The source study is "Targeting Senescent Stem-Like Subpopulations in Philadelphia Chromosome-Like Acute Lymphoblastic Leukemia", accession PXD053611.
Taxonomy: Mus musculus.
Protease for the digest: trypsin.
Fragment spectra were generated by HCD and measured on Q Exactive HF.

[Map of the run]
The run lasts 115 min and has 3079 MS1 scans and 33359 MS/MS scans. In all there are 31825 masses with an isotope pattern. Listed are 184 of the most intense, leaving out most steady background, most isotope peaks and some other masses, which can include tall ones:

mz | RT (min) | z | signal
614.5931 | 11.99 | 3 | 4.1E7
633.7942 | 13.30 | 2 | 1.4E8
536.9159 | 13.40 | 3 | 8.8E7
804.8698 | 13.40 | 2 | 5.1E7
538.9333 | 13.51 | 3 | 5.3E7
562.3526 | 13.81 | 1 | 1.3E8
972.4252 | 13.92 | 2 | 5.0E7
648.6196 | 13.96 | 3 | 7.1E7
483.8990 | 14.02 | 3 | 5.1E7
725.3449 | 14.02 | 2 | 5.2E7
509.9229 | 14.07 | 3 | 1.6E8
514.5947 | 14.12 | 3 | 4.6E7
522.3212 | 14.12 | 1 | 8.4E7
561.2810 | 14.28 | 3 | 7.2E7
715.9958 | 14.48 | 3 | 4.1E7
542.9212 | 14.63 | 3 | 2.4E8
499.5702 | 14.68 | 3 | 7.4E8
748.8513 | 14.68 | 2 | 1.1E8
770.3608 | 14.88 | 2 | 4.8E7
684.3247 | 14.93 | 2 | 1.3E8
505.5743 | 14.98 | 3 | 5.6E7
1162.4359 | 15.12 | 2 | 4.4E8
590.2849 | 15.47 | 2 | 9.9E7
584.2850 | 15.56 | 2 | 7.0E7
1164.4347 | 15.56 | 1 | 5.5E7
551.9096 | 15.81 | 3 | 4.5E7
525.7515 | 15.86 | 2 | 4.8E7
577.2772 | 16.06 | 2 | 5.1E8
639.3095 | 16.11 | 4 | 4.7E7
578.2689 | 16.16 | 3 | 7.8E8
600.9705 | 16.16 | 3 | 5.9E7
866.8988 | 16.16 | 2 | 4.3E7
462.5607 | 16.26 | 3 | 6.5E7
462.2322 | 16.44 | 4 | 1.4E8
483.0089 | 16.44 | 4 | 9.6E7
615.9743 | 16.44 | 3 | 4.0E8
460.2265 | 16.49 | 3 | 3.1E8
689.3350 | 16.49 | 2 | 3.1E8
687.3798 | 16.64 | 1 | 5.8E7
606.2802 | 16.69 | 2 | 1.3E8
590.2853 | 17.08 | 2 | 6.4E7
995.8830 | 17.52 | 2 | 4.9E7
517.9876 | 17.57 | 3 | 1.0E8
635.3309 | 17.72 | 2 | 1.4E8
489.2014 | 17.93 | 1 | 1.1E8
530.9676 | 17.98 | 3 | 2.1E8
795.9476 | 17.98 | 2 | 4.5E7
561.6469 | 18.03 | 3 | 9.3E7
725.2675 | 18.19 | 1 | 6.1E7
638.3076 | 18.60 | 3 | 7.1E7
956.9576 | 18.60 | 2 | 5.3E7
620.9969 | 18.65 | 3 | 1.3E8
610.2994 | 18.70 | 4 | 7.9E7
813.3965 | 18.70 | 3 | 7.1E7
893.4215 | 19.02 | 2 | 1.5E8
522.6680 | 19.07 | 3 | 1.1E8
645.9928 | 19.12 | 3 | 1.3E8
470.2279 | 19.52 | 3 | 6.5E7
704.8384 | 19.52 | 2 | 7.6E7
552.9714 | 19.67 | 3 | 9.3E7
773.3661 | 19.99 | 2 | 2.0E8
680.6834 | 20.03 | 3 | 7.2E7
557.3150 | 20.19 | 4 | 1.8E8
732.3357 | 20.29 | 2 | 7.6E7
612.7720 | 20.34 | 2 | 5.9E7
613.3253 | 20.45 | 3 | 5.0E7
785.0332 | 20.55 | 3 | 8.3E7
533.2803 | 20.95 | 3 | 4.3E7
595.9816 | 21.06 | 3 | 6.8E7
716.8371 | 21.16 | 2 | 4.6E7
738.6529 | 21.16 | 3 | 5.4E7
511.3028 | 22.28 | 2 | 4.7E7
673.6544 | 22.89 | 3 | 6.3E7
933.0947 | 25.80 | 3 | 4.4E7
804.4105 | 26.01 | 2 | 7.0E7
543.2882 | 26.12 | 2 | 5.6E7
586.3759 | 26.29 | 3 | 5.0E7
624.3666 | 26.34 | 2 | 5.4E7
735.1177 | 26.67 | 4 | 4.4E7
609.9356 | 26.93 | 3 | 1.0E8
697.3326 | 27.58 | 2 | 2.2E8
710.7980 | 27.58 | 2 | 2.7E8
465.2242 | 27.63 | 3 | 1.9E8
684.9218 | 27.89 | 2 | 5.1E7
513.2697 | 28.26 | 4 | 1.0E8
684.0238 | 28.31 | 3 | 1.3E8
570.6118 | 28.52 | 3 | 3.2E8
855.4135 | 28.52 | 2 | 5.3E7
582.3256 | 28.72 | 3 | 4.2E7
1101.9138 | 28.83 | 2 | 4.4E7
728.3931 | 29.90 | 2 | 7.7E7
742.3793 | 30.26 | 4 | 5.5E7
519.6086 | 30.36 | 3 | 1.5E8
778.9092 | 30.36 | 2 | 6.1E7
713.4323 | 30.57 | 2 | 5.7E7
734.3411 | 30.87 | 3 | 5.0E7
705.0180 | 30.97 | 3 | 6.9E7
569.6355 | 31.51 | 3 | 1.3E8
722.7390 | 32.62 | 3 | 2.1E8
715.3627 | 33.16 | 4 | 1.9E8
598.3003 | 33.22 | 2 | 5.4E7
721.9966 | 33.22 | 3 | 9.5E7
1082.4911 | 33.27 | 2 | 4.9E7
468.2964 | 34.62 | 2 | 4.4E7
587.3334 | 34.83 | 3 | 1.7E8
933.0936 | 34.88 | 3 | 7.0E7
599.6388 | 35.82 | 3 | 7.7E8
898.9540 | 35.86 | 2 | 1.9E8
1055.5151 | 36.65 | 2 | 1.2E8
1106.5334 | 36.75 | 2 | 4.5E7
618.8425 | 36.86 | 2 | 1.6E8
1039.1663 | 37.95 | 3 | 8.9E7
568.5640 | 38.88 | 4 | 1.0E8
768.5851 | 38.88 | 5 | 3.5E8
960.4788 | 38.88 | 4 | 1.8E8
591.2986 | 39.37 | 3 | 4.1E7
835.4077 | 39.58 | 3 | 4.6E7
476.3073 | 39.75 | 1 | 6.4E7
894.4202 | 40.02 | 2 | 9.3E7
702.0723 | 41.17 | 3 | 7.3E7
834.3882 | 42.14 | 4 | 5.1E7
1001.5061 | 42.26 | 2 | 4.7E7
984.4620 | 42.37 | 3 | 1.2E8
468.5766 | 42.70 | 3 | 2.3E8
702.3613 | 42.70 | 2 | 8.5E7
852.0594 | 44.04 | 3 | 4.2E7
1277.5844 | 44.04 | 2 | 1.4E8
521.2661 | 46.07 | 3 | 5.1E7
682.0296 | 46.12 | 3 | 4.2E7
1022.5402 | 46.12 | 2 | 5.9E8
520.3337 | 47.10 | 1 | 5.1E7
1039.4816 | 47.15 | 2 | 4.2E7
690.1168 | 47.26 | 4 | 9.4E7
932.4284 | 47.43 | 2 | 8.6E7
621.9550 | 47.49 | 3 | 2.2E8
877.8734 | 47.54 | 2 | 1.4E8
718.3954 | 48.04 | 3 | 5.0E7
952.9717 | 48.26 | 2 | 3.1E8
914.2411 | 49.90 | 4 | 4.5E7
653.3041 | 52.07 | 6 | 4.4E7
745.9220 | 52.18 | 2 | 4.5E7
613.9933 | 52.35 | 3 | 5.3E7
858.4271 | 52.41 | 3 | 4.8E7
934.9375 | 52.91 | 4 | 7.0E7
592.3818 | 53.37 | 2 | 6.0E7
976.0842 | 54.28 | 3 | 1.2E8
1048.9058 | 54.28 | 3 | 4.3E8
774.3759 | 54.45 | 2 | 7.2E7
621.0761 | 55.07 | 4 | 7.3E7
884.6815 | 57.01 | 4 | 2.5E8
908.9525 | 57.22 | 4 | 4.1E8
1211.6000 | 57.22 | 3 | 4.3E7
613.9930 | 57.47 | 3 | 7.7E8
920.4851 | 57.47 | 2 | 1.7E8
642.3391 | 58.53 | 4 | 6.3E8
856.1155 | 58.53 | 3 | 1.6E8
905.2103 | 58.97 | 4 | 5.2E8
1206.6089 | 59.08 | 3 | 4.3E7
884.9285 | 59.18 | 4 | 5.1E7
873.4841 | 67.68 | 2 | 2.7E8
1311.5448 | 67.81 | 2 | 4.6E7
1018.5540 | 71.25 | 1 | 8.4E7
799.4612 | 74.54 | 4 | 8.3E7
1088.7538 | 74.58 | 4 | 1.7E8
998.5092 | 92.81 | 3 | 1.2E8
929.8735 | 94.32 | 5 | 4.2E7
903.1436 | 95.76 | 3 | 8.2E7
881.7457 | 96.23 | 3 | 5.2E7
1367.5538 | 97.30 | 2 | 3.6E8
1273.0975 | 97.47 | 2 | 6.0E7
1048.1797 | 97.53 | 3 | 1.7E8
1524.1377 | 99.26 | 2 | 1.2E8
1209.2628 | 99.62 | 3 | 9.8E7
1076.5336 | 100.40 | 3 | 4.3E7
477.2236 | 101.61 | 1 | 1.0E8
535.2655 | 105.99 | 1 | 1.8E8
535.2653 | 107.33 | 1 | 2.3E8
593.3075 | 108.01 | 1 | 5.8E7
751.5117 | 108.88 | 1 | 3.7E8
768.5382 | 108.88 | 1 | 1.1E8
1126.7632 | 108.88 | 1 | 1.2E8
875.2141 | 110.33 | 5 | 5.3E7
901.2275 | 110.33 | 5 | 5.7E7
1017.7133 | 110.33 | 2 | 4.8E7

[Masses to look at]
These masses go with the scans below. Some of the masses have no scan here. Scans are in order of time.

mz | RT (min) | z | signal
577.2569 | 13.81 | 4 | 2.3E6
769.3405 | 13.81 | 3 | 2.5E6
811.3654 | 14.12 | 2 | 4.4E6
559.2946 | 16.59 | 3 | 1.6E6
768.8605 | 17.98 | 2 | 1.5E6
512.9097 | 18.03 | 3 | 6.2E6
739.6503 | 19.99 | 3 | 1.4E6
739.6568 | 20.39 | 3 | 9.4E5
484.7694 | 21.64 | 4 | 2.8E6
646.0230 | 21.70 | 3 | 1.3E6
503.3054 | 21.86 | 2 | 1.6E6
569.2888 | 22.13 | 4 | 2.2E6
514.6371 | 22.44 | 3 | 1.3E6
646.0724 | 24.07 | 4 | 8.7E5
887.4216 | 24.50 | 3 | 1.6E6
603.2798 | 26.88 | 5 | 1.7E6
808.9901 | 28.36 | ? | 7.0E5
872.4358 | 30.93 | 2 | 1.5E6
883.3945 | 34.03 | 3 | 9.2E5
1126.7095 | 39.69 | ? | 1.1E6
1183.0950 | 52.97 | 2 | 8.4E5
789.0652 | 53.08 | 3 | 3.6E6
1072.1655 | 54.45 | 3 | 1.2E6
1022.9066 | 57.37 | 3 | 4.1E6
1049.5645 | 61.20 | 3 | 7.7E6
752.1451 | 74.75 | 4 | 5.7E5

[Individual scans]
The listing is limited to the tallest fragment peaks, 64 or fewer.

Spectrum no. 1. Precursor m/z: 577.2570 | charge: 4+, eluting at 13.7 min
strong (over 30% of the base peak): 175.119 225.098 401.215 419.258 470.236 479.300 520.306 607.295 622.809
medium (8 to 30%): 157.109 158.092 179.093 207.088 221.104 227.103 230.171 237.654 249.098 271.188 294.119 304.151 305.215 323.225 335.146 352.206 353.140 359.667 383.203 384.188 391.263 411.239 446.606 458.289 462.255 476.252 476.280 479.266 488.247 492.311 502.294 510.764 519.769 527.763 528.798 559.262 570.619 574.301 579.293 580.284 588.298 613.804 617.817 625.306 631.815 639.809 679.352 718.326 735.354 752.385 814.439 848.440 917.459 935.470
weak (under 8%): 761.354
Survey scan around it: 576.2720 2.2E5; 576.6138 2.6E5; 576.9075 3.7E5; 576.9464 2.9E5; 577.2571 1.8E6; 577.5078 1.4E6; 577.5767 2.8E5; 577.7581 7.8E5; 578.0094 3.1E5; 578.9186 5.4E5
Explained peaks:
* 157.109 = y1-H2O
* 158.092 = y1-NH3
* 175.119 = y1
* 207.088 = internal-HS-H2O
* 225.098 = internal-HS
* 227.103 = internal-PE
* 304.151 = y5-H3PO4²⁺
* 305.215 = cleaved tag
* 353.140 = y5²⁺
* 383.203 = y3-H2O
* 384.188 = y3-NH3
* 391.263 = a1
* 401.215 = y3
* 419.258 = b1
* 470.236 = y4-H3PO4
* 476.252 = b6-H3PO4²⁺
* 492.311 = a2
* 502.294 = b2-H2O
* 519.769 = b7-H3PO4²⁺
* 520.306 = b2
* 580.284 = y10-H3PO4²⁺
* 588.298 = b8-H3PO4²⁺
* 607.295 = y5-H3PO4
* 631.815 = b9-H3PO4²⁺
* 735.354 = y6-H3PO4
* 752.385 = b11-H3PO4²⁺
* 814.439 = b5-H3PO4
* 848.440 = y7-H3PO4
* 935.470 = y8-H3PO4
Peptide matches:
#1 [+304.2071]-NTPS[+79.9663]QHSHSIQHS[+79.9663]PER 95%

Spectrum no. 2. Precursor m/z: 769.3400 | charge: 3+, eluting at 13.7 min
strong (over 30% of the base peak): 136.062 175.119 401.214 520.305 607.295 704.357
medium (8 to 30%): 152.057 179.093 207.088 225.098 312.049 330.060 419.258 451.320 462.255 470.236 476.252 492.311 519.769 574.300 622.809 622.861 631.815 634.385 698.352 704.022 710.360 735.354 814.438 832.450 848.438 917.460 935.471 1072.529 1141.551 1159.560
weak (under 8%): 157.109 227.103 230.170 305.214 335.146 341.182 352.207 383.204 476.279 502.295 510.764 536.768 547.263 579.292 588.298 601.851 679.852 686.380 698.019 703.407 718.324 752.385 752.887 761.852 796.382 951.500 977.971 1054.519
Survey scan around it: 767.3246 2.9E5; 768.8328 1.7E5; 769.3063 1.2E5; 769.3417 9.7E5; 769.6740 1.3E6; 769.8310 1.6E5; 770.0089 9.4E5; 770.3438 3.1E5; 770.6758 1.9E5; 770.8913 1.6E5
The same neutral mass as scan 1, in a different charge state and at about the same time. Recurring here: scan 1's b1, b2, y1 and y3.
Explained peaks:
* 157.109 = y1-H2O
* 175.119 = y1
* 207.088 = internal-HS-H2O
* 225.098 = internal-HS
* 227.103 = internal-PE
* 305.214 = cleaved tag
* 383.204 = y3-H2O
* 401.214 = y3
* 419.258 = b1
* 470.236 = y4-H3PO4
* 476.252 = b6-H3PO4²⁺
* 492.311 = a2
* 502.295 = b2-H2O
* 519.769 = b7-H3PO4²⁺
* 520.305 = b2
* 536.768 = y9-H3PO4²⁺
* 588.298 = b8-H3PO4²⁺
* 607.295 = y5-H3PO4
* 631.815 = b9-H3PO4²⁺
* 686.380 = b4-H3PO4
* 735.354 = y6-H3PO4
* 752.385 = b11-H3PO4²⁺
* 752.887 = b11-H3PO4²⁺ iso1
* 814.438 = b5-H3PO4
* 848.438 = y7-H3PO4
* 935.471 = y8-H3PO4
* 951.500 = b6-H3PO4
* 1072.529 = y9-H3PO4
* 1159.560 = y10-H3PO4
Peptide matches:
#1 [+304.2071]-NTPS[+79.9663]QHSHSIQHS[+79.9663]PER 95%

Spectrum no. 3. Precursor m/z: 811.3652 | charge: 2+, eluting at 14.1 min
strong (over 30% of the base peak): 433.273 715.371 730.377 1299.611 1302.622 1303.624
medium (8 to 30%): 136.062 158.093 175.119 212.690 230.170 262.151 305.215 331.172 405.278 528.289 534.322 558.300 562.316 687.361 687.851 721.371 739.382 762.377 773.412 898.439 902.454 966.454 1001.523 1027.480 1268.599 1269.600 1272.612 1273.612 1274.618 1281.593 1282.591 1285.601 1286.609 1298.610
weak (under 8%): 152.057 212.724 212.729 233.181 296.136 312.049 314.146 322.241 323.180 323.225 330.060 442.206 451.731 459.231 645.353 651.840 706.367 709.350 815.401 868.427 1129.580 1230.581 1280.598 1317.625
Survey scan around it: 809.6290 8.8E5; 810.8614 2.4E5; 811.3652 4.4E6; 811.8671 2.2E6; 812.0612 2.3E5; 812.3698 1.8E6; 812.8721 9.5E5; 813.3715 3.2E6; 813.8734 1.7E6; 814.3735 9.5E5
Explained peaks:
* 158.093 = y1-NH3
* 175.119 = y1
* 262.151 = y2
* 305.215 = cleaved tag
* 331.172 = y3-H3PO4
* 405.278 = a1
* 433.273 = b1
* 459.231 = y4-H3PO4
* 534.322 = a2
* 558.300 = y5-H3PO4
* 562.316 = b2
* 645.353 = b3-CH4SO
* 709.350 = b3
* 762.377 = prec-H3PO4²⁺
* 773.412 = b4-CH4SO
* 815.401 = y7-H3PO4
* 902.454 = b5-CH4SO
* 966.454 = b5
* 1001.523 = b6-CH4SO
* 1129.580 = b7-CH4SO
Peptide matches:
#1 [+304.2071]-QEM[+15.9949]QEVQS[+79.9663]SR 95%
#2 [+304.2071]-QEM[+15.9949]QEVQSS[+79.9663]R 5%
The doubt is over which residue is modified.

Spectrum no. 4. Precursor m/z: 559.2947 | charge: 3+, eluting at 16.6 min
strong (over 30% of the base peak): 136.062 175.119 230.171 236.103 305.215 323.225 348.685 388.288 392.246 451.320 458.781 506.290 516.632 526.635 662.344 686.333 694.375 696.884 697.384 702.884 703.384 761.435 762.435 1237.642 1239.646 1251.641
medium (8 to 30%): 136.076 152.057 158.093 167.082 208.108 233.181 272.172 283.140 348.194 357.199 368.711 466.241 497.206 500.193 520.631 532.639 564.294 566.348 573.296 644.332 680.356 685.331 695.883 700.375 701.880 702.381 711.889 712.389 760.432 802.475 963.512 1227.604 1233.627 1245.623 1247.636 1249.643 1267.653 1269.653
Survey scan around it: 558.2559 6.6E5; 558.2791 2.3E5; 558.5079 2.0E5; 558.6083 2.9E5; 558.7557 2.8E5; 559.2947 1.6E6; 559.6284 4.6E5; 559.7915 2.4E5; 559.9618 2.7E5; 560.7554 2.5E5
Explained peaks:
* 305.215 = cleaved tag
* 392.246 = b1
* 451.320 = y1
* 458.781 = y5²⁺
* 466.241 = internal-PPRD
* 506.290 = b2
* 526.635 = prec-H3PO4³⁺
* 564.294 = b8-H3PO4²⁺
* 566.348 = y2
* 662.344 = b4-H3PO4
* 802.475 = y4-NH3
Peptide matches:
#1 [+304.2071]-SNSS[+79.9663]PPRDK[+304.2071] 55%
#2 [+304.2071]-SNS[+79.9663]SPPRDK[+304.2071] 45%
The doubt is over which residue is modified.

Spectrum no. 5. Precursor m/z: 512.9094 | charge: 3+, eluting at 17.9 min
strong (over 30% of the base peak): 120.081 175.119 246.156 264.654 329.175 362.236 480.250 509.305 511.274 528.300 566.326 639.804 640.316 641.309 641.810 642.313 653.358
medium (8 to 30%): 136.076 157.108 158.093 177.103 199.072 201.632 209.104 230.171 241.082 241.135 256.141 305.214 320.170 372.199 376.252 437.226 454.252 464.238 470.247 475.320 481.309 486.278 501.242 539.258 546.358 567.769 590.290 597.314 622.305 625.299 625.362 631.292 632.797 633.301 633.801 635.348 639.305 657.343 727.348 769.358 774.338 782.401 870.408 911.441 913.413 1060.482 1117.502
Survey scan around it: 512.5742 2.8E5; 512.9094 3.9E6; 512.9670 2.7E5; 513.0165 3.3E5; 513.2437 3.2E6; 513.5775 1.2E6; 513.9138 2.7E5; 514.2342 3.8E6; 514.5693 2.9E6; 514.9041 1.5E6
Explained peaks:
* 120.081 = Imm-F
* 157.108 = y1-H2O
* 158.093 = y1-NH3
* 175.119 = y1
* 201.632 = y3²⁺
* 246.156 = y2
* 264.654 = y5-H3PO4²⁺
* 305.214 = cleaved tag
* 329.175 = y6-H3PO4²⁺
* 362.236 = b1
* 480.250 = prec-H3PO4³⁺
* 481.309 = a2
* 509.305 = b2
* 528.300 = y5-H3PO4
* 539.258 = y10-H3PO4²⁺
* 566.326 = b3
* 625.362 = a4
* 635.348 = b4-H2O
* 653.358 = b4
* 657.343 = y6-H3PO4
* 782.401 = b5
* 911.441 = b6
Peptide matches:
#1 [+304.2071]-GFGSEEGS[+79.9663]RAR 99%

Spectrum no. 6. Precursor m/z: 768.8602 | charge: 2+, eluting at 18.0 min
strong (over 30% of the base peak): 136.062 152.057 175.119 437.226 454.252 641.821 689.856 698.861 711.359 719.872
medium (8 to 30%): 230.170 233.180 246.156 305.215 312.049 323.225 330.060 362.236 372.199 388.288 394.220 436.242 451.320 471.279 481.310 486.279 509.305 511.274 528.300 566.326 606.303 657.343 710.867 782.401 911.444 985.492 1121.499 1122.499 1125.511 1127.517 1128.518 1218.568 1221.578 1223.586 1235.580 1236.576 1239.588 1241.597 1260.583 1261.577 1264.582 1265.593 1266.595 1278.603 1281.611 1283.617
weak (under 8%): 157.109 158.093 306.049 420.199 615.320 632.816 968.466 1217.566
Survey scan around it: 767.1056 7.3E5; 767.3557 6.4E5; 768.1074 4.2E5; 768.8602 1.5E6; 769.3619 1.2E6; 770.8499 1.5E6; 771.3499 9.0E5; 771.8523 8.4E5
The same neutral mass as scan 5, in a different charge state and at about the same time. The peaks in common include that scan's b1, b2, b3, b5, b6, y1 and y2.
Explained peaks:
* 157.109 = y1-H2O
* 158.093 = y1-NH3
* 175.119 = y1
* 246.156 = y2
* 305.215 = cleaved tag
* 362.236 = b1
* 471.279 = y4-H3PO4
* 481.310 = a2
* 509.305 = b2
* 528.300 = y5-H3PO4
* 566.326 = b3
* 632.816 = b10-H3PO4²⁺
* 657.343 = y6-H3PO4
* 719.872 = prec-H3PO4²⁺
* 782.401 = b5
* 911.444 = b6
* 968.466 = b7
Peptide matches:
#1 [+304.2071]-GFGSEEGS[+79.9663]RAR 99%

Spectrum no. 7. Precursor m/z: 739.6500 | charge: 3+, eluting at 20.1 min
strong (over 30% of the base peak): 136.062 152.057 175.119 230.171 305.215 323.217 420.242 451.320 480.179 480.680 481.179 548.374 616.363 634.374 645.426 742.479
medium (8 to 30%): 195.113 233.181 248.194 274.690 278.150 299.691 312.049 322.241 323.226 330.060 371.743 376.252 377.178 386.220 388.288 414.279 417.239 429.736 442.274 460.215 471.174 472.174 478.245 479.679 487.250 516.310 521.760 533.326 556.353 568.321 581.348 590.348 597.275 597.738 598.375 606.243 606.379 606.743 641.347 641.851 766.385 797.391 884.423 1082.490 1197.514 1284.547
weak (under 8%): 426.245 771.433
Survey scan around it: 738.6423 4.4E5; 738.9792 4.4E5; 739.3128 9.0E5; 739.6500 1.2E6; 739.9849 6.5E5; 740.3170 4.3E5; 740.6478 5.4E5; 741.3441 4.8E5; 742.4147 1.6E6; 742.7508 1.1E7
Explained peaks:
* 175.119 = y1
* 305.215 = cleaved tag
* 377.178 = y3
* 386.220 = b4²⁺
* 420.242 = b1
* 429.736 = b5²⁺
* 460.215 = y4-CH4SO
* 478.245 = b6-H2O²⁺
* 487.250 = b6²⁺
* 521.760 = b7-H3PO4²⁺
* 533.326 = b2
* 597.275 = y5-CH4SO
* 606.379 = a3
* 616.363 = b3-H2O
* 634.374 = b3
* 771.433 = b4
* 797.391 = y7-CH4SO
* 884.423 = y8-CH4SO
Peptide matches:
#1 [+304.2071]-DLTHSDS[+79.9663]ESSLHM[+15.9949]SDR 45%
#2 [+304.2071]-DLTHSDSESS[+79.9663]LHM[+15.9949]SDR 20%
#3 [+304.2071]-DLTHS[+79.9663]DSESSLHM[+15.9949]SDR 15%
#4 [+304.2071]-DLTHSDSES[+79.9663]SLHM[+15.9949]SDR 10%
The doubt is over which residue is modified.

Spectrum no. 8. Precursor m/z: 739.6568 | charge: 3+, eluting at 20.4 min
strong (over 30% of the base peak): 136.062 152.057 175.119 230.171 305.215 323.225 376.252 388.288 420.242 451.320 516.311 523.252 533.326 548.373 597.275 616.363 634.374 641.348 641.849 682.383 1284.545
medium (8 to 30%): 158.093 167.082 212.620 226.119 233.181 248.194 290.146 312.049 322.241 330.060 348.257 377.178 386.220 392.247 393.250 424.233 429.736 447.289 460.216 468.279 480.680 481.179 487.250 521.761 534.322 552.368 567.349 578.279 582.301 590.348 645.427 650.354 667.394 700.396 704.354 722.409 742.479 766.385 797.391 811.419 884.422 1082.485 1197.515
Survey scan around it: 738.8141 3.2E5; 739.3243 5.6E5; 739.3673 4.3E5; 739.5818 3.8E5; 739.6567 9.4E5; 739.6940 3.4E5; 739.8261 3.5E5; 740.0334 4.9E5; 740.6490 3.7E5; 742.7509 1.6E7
Explained peaks:
* 158.093 = y1-NH3
* 175.119 = y1
* 290.146 = y2
* 305.215 = cleaved tag
* 377.178 = y3
* 386.220 = b4²⁺
* 392.247 = a1
* 420.242 = b1
* 429.736 = b5²⁺
* 460.216 = y4-CH4SO
* 487.250 = b6²⁺
* 521.761 = b7-H3PO4²⁺
* 533.326 = b2
* 597.275 = y5-CH4SO
* 616.363 = b3-H2O
* 634.374 = b3
* 797.391 = y7-CH4SO
* 884.422 = y8-CH4SO
Peptide matches:
#1 [+304.2071]-DLTHSDS[+79.9663]ESSLHM[+15.9949]SDR 65%
#2 [+304.2071]-DLTHSDSESS[+79.9663]LHM[+15.9949]SDR 20%
#3 [+304.2071]-DLTHSDSES[+79.9663]SLHM[+15.9949]SDR 10%
The doubt is over which residue is modified.

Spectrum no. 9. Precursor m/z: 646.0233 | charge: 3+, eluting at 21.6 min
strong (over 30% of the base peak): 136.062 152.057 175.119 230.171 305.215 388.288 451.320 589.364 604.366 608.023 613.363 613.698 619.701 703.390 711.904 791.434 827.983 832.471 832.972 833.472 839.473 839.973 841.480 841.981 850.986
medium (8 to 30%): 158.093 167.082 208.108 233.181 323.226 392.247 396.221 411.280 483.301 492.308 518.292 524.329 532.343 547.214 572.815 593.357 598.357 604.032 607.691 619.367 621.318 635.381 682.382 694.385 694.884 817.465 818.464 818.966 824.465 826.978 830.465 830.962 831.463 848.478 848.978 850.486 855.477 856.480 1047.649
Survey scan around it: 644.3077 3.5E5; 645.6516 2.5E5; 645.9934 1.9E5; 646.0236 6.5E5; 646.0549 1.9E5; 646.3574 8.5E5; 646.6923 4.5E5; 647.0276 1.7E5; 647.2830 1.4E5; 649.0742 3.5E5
Explained peaks:
* 305.215 = cleaved tag
* 392.247 = b1
* 396.221 = b5-H3PO4²⁺
* 411.280 = y4²⁺
* 451.320 = y1
* 524.329 = y6²⁺
* 613.363 = prec-H3PO4³⁺
* 613.698 = prec-H3PO4³⁺ iso1
* 635.381 = b3
* 694.385 = b10-H3PO4²⁺
* 694.884 = b10-H3PO4²⁺ iso1
* 791.434 = b5-H3PO4
* 1047.649 = y6
Peptide matches:
#1 [+304.2071]-SSRSS[+79.9663]PELTRK[+304.2071] 80%
#2 [+304.2071]-SSRS[+79.9663]SPELTRK[+304.2071] 10%
#3 other 10%
The doubt is over which residue is modified.

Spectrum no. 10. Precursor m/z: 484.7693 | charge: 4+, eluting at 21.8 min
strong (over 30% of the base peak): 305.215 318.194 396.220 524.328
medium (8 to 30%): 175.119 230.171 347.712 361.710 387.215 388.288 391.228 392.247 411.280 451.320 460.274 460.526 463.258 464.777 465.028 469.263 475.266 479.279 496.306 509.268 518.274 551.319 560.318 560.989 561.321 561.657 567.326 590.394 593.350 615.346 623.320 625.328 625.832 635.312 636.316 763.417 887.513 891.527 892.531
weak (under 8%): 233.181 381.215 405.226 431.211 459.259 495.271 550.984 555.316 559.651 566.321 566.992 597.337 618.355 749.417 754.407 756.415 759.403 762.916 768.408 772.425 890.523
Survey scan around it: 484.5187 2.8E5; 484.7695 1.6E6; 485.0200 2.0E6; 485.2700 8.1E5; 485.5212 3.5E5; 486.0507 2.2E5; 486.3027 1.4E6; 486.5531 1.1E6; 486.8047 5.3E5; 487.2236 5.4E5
Explained peaks:
* 305.215 = cleaved tag
* 318.194 = b3²⁺
* 361.710 = b4²⁺
* 392.247 = b1
* 396.220 = b5-H3PO4²⁺
* 411.280 = y4²⁺
* 451.320 = y1
* 460.274 = prec-H3PO4⁴⁺
* 460.526 = prec-H3PO4⁴⁺ iso1
* 479.279 = b2
* 509.268 = b7-H3PO4²⁺
* 524.328 = y6²⁺
* 590.394 = y2-NH3
* 597.337 = internal-PELTR
* 618.355 = b3-NH3
Peptide matches:
#1 [+304.2071]-SSRSS[+79.9663]PELTRK[+304.2071] 98%

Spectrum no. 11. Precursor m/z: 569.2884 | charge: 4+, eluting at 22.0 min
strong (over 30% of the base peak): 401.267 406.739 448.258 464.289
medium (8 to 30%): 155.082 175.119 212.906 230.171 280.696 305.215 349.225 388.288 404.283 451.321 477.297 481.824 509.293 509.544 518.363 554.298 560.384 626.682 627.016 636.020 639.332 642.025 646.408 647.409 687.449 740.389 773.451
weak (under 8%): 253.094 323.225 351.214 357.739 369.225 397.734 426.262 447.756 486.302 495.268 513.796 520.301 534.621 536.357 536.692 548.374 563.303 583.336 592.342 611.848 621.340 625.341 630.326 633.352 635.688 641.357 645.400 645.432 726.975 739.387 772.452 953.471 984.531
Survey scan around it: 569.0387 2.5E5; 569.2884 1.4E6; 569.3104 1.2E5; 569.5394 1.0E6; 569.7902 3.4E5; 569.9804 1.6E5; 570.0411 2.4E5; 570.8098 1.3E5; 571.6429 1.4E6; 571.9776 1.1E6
Explained peaks:
* 280.696 = b2²⁺
* 305.215 = cleaved tag
* 349.225 = b3²⁺
* 351.214 = internal-PPR
* 397.734 = b4-H2O²⁺
* 401.267 = y4²⁺
* 404.283 = b1
* 406.739 = b4²⁺
* 448.258 = b5-H3PO4²⁺
* 451.321 = y1
* 486.302 = y6-H3PO4²⁺
* 554.298 = b7-H3PO4²⁺
* 560.384 = b2
* 592.342 = y8-H3PO4²⁺
* 687.449 = y3-NH3
Peptide matches:
#1 [+304.2071]-VRHDT[+79.9663]PDTS[+79.9663]PPRK[+304.2071] 90%
#2 [+304.2071]-VRHDT[+79.9663]PDT[+79.9663]SPPRK[+304.2071] 10%
The doubt is over which residue is modified.

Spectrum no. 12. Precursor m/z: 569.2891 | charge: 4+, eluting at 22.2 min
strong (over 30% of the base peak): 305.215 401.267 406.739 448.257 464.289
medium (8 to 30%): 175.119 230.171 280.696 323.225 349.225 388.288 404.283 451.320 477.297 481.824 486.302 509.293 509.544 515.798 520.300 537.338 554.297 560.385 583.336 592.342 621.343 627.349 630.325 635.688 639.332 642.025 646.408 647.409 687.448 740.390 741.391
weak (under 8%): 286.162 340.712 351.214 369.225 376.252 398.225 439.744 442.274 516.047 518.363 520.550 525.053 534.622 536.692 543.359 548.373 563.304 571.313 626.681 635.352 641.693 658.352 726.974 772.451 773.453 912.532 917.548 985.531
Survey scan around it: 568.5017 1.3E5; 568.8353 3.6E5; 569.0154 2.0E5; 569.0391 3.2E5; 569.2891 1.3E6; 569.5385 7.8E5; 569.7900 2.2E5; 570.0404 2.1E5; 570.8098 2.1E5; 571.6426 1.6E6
Same precursor as scan 11 and at about the same time. Shared peaks include that scan's b1, b2, b2²⁺, b3²⁺, b4²⁺, y1 and y4²⁺.
Explained peaks:
* 280.696 = b2²⁺
* 305.215 = cleaved tag
* 340.712 = b3-NH3²⁺
* 349.225 = b3²⁺
* 351.214 = internal-PPR
* 398.225 = b4-NH3²⁺
* 401.267 = y4²⁺
* 404.283 = b1
* 406.739 = b4²⁺
* 448.257 = b5-H3PO4²⁺
* 451.320 = y1
* 486.302 = y6-H3PO4²⁺
* 543.359 = b2-NH3
* 554.297 = b7-H3PO4²⁺
* 560.385 = b2
* 592.342 = y8-H3PO4²⁺
* 687.448 = y3-NH3
Peptide matches:
#1 [+304.2071]-VRHDT[+79.9663]PDTS[+79.9663]PPRK[+304.2071] 90%
#2 [+304.2071]-VRHDT[+79.9663]PDT[+79.9663]SPPRK[+304.2071] 10%
The doubt is over which residue is modified.

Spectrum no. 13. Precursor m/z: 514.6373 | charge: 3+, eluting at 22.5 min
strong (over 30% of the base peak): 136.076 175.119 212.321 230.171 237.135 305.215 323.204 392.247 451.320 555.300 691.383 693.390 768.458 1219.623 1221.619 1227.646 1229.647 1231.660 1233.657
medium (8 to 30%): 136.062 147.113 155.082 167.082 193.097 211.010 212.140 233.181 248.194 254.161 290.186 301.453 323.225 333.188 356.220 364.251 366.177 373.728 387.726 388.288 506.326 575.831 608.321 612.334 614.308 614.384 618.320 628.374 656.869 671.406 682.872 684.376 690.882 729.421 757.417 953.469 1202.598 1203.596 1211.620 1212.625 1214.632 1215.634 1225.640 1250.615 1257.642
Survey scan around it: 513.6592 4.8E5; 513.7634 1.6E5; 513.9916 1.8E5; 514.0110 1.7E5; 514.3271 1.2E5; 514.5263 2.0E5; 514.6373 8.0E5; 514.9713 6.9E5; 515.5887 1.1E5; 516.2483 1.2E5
Explained peaks:
* 136.076 = Imm-Y
* 305.215 = cleaved tag
* 323.204 = b3²⁺
* 364.251 = a1
* 387.726 = b4²⁺
* 392.247 = b1
* 451.320 = y1
* 575.831 = y7²⁺
* 614.384 = y2
* 628.374 = b3-NH3
* 671.406 = y3
* 757.417 = b4-NH3
* 768.458 = y4
Peptide matches:
#1 [+304.2071]-SPREPGYK[+304.2071] 99%

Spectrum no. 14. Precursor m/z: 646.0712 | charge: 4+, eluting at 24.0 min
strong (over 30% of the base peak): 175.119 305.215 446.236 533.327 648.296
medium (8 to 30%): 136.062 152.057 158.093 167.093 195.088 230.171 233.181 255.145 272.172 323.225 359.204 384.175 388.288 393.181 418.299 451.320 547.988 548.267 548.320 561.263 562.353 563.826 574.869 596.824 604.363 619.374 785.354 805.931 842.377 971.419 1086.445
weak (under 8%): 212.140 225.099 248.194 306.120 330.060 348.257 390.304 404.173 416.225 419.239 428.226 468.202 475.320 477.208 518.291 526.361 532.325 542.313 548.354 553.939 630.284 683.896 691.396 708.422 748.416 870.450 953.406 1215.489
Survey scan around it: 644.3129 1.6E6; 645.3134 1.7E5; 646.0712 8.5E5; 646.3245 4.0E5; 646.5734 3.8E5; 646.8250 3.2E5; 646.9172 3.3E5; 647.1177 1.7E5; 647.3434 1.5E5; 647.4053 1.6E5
Explained peaks:
* 158.093 = y1-NH3
* 167.093 = internal-GH-CO
* 175.119 = y1
* 195.088 = internal-GH
* 225.099 = internal-HS
* 255.145 = y2-NH3
* 272.172 = y2
* 305.215 = cleaved tag
* 359.204 = y3
* 384.175 = y7-H2O²⁺
* 390.304 = a1
* 393.181 = y7²⁺
* 418.299 = b1
* 428.226 = y4-H2O
* 446.236 = y4
* 477.208 = y9-H2O²⁺
* 533.327 = b2
* 561.263 = y5
* 562.353 = b5²⁺
* 604.363 = b3
* 619.374 = b6²⁺
* 630.284 = y6-H2O
* 648.296 = y6
* 683.896 = b7²⁺
* 691.396 = b4
* 748.416 = b8²⁺
* 785.354 = y7
* 805.931 = b9²⁺
* 842.377 = y8
* 870.450 = b10²⁺
* 953.406 = y9-H2O
* 971.419 = y9
* 1086.445 = y10
* 1215.489 = y11
Peptide matches:
#1 [+304.2071]-IDASK[+304.2071]NEEDEGHSN[+0.9840]SSPR 99%

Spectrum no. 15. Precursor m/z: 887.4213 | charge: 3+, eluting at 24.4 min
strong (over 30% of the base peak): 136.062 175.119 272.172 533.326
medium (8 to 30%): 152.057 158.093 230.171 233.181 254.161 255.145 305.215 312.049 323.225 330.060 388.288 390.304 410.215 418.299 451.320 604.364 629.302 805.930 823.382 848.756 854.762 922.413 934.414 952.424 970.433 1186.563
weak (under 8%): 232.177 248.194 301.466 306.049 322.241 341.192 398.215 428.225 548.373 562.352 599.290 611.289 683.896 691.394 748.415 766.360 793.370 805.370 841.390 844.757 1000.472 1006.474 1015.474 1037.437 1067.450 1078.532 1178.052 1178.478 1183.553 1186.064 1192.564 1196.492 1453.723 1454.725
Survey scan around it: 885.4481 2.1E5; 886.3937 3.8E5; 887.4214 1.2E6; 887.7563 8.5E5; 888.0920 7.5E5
Compared with scan 14, the neutral mass is about 78.99 Da heavier. Shared peaks include scan 14's b3, b4, b5²⁺, b7²⁺, b8²⁺, b9²⁺, y1 and y2.
Explained peaks:
* 158.093 = y1-NH3
* 175.119 = y1
* 254.161 = y2-H2O
* 255.145 = y2-NH3
* 272.172 = y2
* 305.215 = cleaved tag
* 341.192 = y3-H3PO4
* 390.304 = a1
* 418.299 = b1
* 428.225 = y4-H3PO4
* 533.326 = b2
* 562.352 = b5²⁺
* 604.364 = b3
* 629.302 = y6-H3PO4
* 683.896 = b7²⁺
* 691.394 = b4
* 748.415 = b8²⁺
* 766.360 = y7-H3PO4
* 805.930 = b9²⁺
* 823.382 = y8-H3PO4
* 854.762 = prec-H3PO4³⁺
* 952.424 = y9-H3PO4
* 1015.474 = y16-H3PO4²⁺
* 1067.450 = y10-H3PO4
* 1196.492 = y11-H3PO4
Peptide matches:
#1 [+304.2071]-IDASK[+304.2071]NEEDEGHSNSS[+79.9663]PR 95%

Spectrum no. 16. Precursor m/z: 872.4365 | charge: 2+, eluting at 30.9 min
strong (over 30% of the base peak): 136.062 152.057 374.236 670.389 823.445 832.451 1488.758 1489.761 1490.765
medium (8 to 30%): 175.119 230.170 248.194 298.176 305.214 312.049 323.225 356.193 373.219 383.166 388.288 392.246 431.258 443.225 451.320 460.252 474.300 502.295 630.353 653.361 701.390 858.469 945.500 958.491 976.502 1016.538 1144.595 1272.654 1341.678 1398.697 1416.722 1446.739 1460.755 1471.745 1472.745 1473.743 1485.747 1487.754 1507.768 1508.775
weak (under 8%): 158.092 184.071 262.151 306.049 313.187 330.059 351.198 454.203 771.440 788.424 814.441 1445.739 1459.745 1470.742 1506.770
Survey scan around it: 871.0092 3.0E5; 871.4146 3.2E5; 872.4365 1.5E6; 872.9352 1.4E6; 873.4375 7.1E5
Explained peaks:
* 158.092 = y1-NH3
* 175.119 = y1
* 298.176 = internal-PLS
* 305.214 = cleaved tag
* 356.193 = y3-NH3
* 373.219 = y3
* 431.258 = b2-H3PO4
* 443.225 = y4-NH3
* 460.252 = y4
* 502.295 = b3-H3PO4
* 630.353 = b4-H3PO4
* 653.361 = y6-NH3
* 670.389 = y6
* 701.390 = b5-H3PO4
* 771.440 = y7
* 788.424 = b6-H3PO4
* 823.445 = prec-H3PO4²⁺
* 858.469 = y8
* 945.500 = y9
* 976.502 = b8-H3PO4
* 1016.538 = y10
* 1144.595 = y11
* 1272.654 = y13
Peptide matches:
#1 [+304.2071]-S[+79.9663]GAQASSTPLSPTR 99%

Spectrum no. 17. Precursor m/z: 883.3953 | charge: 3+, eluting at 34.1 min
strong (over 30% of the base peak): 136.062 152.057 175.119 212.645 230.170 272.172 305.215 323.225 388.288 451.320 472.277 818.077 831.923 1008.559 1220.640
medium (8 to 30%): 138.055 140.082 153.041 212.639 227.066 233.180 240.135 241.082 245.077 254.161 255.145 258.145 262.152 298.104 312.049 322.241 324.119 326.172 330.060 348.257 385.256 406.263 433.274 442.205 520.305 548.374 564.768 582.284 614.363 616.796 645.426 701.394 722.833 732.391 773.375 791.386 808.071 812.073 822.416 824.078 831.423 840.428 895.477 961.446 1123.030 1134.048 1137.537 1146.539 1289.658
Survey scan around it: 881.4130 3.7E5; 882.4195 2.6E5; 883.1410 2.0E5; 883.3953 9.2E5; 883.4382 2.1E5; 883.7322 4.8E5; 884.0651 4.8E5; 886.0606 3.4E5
Explained peaks:
* 175.119 = y1
* 254.161 = y2-H2O
* 255.145 = y2-NH3
* 272.172 = y2
* 305.215 = cleaved tag
* 326.172 = internal-PDL
* 385.256 = y3
* 406.263 = b1
* 520.305 = b2
* 582.284 = b8-H3PO4²⁺
* 614.363 = y5
* 701.394 = y6
* 791.386 = b5-H3PO4
* 831.423 = y15-H3PO4²⁺
* 831.923 = y15-H3PO4²⁺ iso1
* 895.477 = y8
* 1008.559 = y9
* 1220.640 = y11
* 1289.658 = y12-H3PO4
Peptide matches:
#1 [+304.2071]-TNSS[+79.9663]DSERS[+79.9663]PDLGHSTQIPR 50%
#2 [+304.2071]-TNS[+79.9663]SDSERS[+79.9663]PDLGHSTQIPR 45%
The doubt is over which residue is modified.

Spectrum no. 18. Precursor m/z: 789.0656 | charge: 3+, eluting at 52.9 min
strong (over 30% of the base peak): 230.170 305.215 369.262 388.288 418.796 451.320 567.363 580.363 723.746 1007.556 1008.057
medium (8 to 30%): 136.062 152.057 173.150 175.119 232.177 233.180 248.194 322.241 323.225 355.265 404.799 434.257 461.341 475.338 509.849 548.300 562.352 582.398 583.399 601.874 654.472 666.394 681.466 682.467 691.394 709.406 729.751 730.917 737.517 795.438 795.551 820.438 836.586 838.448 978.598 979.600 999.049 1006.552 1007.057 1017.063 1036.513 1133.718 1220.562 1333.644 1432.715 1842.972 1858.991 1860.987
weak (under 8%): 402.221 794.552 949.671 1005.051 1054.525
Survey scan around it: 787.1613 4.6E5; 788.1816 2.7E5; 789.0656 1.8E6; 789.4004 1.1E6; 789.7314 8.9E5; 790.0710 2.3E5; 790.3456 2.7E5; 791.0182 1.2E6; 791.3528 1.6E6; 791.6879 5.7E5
Explained peaks:
* 305.215 = cleaved tag
* 369.262 = b1²⁺
* 418.796 = b2²⁺
* 451.320 = y1
* 475.338 = b3²⁺
* 509.849 = b4-H3PO4²⁺
* 562.352 = y2-H2O
* 567.363 = b5-H3PO4²⁺
* 580.363 = y2
* 691.394 = y3-H2O
* 709.406 = y3
* 737.517 = b1
* 820.438 = y4-H2O
* 836.586 = b2
* 838.448 = y4
* 949.671 = b3
* 1036.513 = y6-H3PO4
* 1133.718 = b5-H3PO4
Peptide matches:
#1 [+304.2071]-K[+304.2071]VLS[+79.9663]DS[+79.9663]EEEEK[+304.2071] 99%

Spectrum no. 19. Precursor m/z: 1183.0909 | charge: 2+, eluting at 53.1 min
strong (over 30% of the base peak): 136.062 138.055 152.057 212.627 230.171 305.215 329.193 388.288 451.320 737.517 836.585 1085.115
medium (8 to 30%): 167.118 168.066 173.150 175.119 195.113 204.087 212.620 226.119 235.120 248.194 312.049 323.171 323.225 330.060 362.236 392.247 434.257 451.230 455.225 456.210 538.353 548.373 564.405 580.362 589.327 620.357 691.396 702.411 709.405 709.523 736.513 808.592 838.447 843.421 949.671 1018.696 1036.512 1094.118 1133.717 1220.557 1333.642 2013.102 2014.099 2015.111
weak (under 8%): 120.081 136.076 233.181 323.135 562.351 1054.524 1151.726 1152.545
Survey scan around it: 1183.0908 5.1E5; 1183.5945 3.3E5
The same neutral mass as scan 18, at another charge and at about the same time. The peaks in common include scan 18's b1, b2, b3, y1, y2, y3 and y4.
Explained peaks:
* 305.215 = cleaved tag
* 451.320 = y1
* 562.351 = y2-H2O
* 580.362 = y2
* 691.396 = y3-H2O
* 709.405 = y3
* 709.523 = a1
* 737.517 = b1
* 808.592 = a2
* 836.585 = b2
* 838.447 = y4
* 949.671 = b3
* 1018.696 = b4-H3PO4
* 1036.512 = y6-H3PO4
* 1133.717 = b5-H3PO4
Peptide matches:
#1 [+304.2071]-K[+304.2071]VLS[+79.9663]DS[+79.9663]EEEEK[+304.2071] 99%

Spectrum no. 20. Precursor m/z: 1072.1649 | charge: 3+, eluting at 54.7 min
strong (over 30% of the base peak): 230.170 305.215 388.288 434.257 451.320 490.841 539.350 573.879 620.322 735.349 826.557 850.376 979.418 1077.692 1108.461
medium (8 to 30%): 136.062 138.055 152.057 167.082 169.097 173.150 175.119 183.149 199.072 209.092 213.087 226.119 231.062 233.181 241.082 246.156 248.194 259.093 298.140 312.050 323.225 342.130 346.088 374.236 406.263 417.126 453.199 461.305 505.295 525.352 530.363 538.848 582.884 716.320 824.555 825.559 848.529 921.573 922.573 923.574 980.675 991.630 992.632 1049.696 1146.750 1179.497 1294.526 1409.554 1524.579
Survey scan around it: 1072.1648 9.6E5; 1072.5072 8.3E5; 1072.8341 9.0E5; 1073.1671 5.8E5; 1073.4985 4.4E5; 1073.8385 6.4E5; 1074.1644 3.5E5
Explained peaks:
* 231.062 = internal-DD
* 241.082 = internal-EE-H2O
* 259.093 = internal-EE
* 305.215 = cleaved tag
* 346.088 = internal-DDD
* 406.263 = a1
* 417.126 = internal-ADDD
* 434.257 = b1
* 451.320 = y1
* 490.841 = y3²⁺
* 505.295 = b2
* 525.352 = y4-H3PO4²⁺
* 530.363 = internal-PK[+304.2071]
* 573.879 = y5-H3PO4²⁺
* 620.322 = b3
* 735.349 = b4
* 850.376 = b5
* 979.418 = b6
* 980.675 = y3
* 1049.696 = y4-H3PO4
* 1108.461 = b7
* 1146.750 = y5-H3PO4
* 1179.497 = b8
* 1294.526 = b9
* 1409.554 = b10
* 1524.579 = b11
Peptide matches:
#1 [+304.2071]-EADDDEEADDDVSEMPS[+79.9663]PK[+304.2071]K[+304.2071] 99%

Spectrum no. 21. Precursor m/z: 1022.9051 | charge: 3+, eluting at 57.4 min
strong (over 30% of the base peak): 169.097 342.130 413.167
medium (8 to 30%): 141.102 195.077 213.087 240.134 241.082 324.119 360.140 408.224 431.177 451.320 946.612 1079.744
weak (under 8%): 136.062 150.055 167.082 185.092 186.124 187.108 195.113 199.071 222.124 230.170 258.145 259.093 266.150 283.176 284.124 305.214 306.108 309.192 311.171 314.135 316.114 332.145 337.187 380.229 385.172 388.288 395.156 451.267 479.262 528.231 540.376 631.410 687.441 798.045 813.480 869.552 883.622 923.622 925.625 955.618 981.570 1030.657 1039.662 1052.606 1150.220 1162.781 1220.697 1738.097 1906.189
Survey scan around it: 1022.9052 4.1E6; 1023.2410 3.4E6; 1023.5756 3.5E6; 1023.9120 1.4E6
Explained peaks:
* 141.102 = internal-AP-CO
* 169.097 = internal-AP
* 240.134 = internal-APA
* 241.082 = b2-H2O
* 259.093 = b2
* 266.150 = internal-PAP
* 305.214 = cleaved tag
* 311.171 = internal-APAA
* 332.145 = a3
* 337.187 = internal-PAAP
* 342.130 = b3-H2O
* 360.140 = b3
* 408.224 = internal-PAAPA
* 413.167 = b4-H2O
* 431.177 = b4
* 451.320 = y1
* 479.262 = internal-PAAPAA
* 528.231 = b5
* 540.376 = y4²⁺
* 798.045 = y6-H3PO4²⁺
* 883.622 = y2
* 946.612 = y9-H3PO4²⁺
* 1030.657 = y11-H3PO4²⁺
* 1079.744 = y4
* 1150.220 = y14-H3PO4²⁺
* 1162.781 = y5-H3PO4
Peptide matches:
#1 [+42.0106]-SETAPAAPAAPAPAEK[+304.2071]T[+79.9663]PVK[+304.2071]K[+304.2071] 99%

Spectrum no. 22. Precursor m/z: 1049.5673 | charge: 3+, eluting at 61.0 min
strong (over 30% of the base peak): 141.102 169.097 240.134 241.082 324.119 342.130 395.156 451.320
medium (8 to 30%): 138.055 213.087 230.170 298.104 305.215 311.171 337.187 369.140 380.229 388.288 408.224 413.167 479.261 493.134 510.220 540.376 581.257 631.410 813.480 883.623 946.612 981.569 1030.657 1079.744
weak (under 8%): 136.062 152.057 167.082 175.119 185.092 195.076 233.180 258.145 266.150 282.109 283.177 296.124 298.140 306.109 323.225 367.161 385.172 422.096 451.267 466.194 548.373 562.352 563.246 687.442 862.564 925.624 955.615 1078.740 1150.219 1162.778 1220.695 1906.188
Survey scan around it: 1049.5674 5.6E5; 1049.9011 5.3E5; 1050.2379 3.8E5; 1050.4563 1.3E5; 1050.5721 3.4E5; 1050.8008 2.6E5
Relative to scan 21, the neutral mass is about 79.99 Da heavier. Recurring here: scan 21's y1, y2, y4 and y4²⁺.
Explained peaks:
* 240.134 = internal-APA
* 241.082 = b2-H3PO4
* 266.150 = internal-PAP
* 298.140 = internal-PAE
* 305.215 = cleaved tag
* 311.171 = internal-APAA
* 337.187 = internal-PAAP
* 342.130 = b3-H3PO4
* 408.224 = internal-PAAPA
* 413.167 = b4-H3PO4
* 422.096 = b3-H2O
* 451.320 = y1
* 479.261 = internal-PAAPAA
* 493.134 = b4-H2O
* 510.220 = b5-H3PO4
* 540.376 = y4²⁺
* 581.257 = b6-H3PO4
* 862.564 = y7-H3PO4²⁺
* 883.623 = y2
* 946.612 = y9-H3PO4²⁺
* 1030.657 = y11-H3PO4²⁺
* 1079.744 = y4
* 1150.219 = y14-H3PO4²⁺
* 1162.778 = y5-H3PO4
Peptide matches:
#1 [+42.0106]-S[+79.9663]ETAPAAPAAPAPAEK[+304.2071]T[+79.9663]PVK[+304.2071]K[+304.2071] 95%

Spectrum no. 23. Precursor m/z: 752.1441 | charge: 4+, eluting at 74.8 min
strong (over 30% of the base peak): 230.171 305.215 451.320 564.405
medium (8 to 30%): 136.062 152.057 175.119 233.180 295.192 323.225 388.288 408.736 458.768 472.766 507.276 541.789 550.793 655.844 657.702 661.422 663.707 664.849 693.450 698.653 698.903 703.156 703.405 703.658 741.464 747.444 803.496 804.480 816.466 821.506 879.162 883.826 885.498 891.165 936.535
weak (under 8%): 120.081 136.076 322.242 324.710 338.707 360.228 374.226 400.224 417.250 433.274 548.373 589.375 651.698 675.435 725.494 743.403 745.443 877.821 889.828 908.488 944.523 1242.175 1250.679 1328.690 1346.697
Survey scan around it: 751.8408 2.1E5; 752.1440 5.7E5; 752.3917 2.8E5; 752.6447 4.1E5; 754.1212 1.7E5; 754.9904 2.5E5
Explained peaks:
* 295.192 = b2²⁺
* 305.215 = cleaved tag
* 338.707 = b3²⁺
* 374.226 = b4²⁺
* 408.736 = b5-H3PO4²⁺
* 433.274 = b1
* 451.320 = y1
* 472.766 = b6-H3PO4²⁺
* 564.405 = y2
* 589.375 = b2
* 661.422 = internal-LDK[+304.2071]
* 675.435 = y3-H2O
* 693.450 = y3
* 741.464 = y7²⁺
* 747.444 = b4
* 803.496 = y4-H2O
* 804.480 = y4-NH3
* 816.466 = b5-H3PO4
* 821.506 = y4
* 936.535 = y5
* 944.523 = b6-H3PO4
Peptide matches:
#1 [+304.2071]-QRSAS[+79.9663]QS[+79.9663]SLDK[+304.2071]LDQELK[+304.2071] 55%
#2 [+304.2071]-QRSAS[+79.9663]QSS[+79.9663]LDK[+304.2071]LDQELK[+304.2071] 45%
The doubt is over which residue is modified.

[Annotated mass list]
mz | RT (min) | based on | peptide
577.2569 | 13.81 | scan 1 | [+304.2071]-NTPS[+79.9663]QHSHSIQHS[+79.9663]PER
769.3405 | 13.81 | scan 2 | [+304.2071]-NTPS[+79.9663]QHSHSIQHS[+79.9663]PER
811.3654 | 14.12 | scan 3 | [+304.2071]-QEM[+15.9949]QEVQS[+79.9663]SR (site uncertain)
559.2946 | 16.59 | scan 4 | [+304.2071]-SNSS[+79.9663]PPRDK[+304.2071] (site uncertain)
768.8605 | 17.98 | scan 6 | [+304.2071]-GFGSEEGS[+79.9663]RAR
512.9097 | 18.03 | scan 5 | [+304.2071]-GFGSEEGS[+79.9663]RAR
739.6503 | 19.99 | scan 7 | [+304.2071]-DLTHSDS[+79.9663]ESSLHM[+15.9949]SDR (site uncertain)
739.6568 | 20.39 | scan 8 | [+304.2071]-DLTHSDS[+79.9663]ESSLHM[+15.9949]SDR (site uncertain)
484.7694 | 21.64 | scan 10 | [+304.2071]-SSRSS[+79.9663]PELTRK[+304.2071]
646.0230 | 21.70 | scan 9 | [+304.2071]-SSRSS[+79.9663]PELTRK[+304.2071] (site uncertain)
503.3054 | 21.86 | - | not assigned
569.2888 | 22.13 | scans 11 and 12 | [+304.2071]-VRHDT[+79.9663]PDTS[+79.9663]PPRK[+304.2071] (site uncertain)
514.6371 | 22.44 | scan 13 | [+304.2071]-SPREPGYK[+304.2071]
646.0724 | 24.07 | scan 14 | [+304.2071]-IDASK[+304.2071]NEEDEGHSN[+0.9840]SSPR
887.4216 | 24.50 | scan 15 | [+304.2071]-IDASK[+304.2071]NEEDEGHSNSS[+79.9663]PR
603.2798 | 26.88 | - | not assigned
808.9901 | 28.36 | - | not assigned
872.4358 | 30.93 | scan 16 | [+304.2071]-S[+79.9663]GAQASSTPLSPTR
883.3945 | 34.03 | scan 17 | [+304.2071]-TNSS[+79.9663]DSERS[+79.9663]PDLGHSTQIPR (site uncertain)
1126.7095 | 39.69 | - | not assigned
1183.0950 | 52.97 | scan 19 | [+304.2071]-K[+304.2071]VLS[+79.9663]DS[+79.9663]EEEEK[+304.2071]
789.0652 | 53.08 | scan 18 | [+304.2071]-K[+304.2071]VLS[+79.9663]DS[+79.9663]EEEEK[+304.2071]
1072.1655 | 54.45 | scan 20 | [+304.2071]-EADDDEEADDDVSEMPS[+79.9663]PK[+304.2071]K[+304.2071]
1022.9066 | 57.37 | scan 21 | [+42.0106]-SETAPAAPAAPAPAEK[+304.2071]T[+79.9663]PVK[+304.2071]K[+304.2071]
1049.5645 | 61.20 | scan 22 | [+42.0106]-S[+79.9663]ETAPAAPAAPAPAEK[+304.2071]T[+79.9663]PVK[+304.2071]K[+304.2071]
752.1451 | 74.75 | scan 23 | [+304.2071]-QRSAS[+79.9663]QS[+79.9663]SLDK[+304.2071]LDQELK[+304.2071] (site uncertain)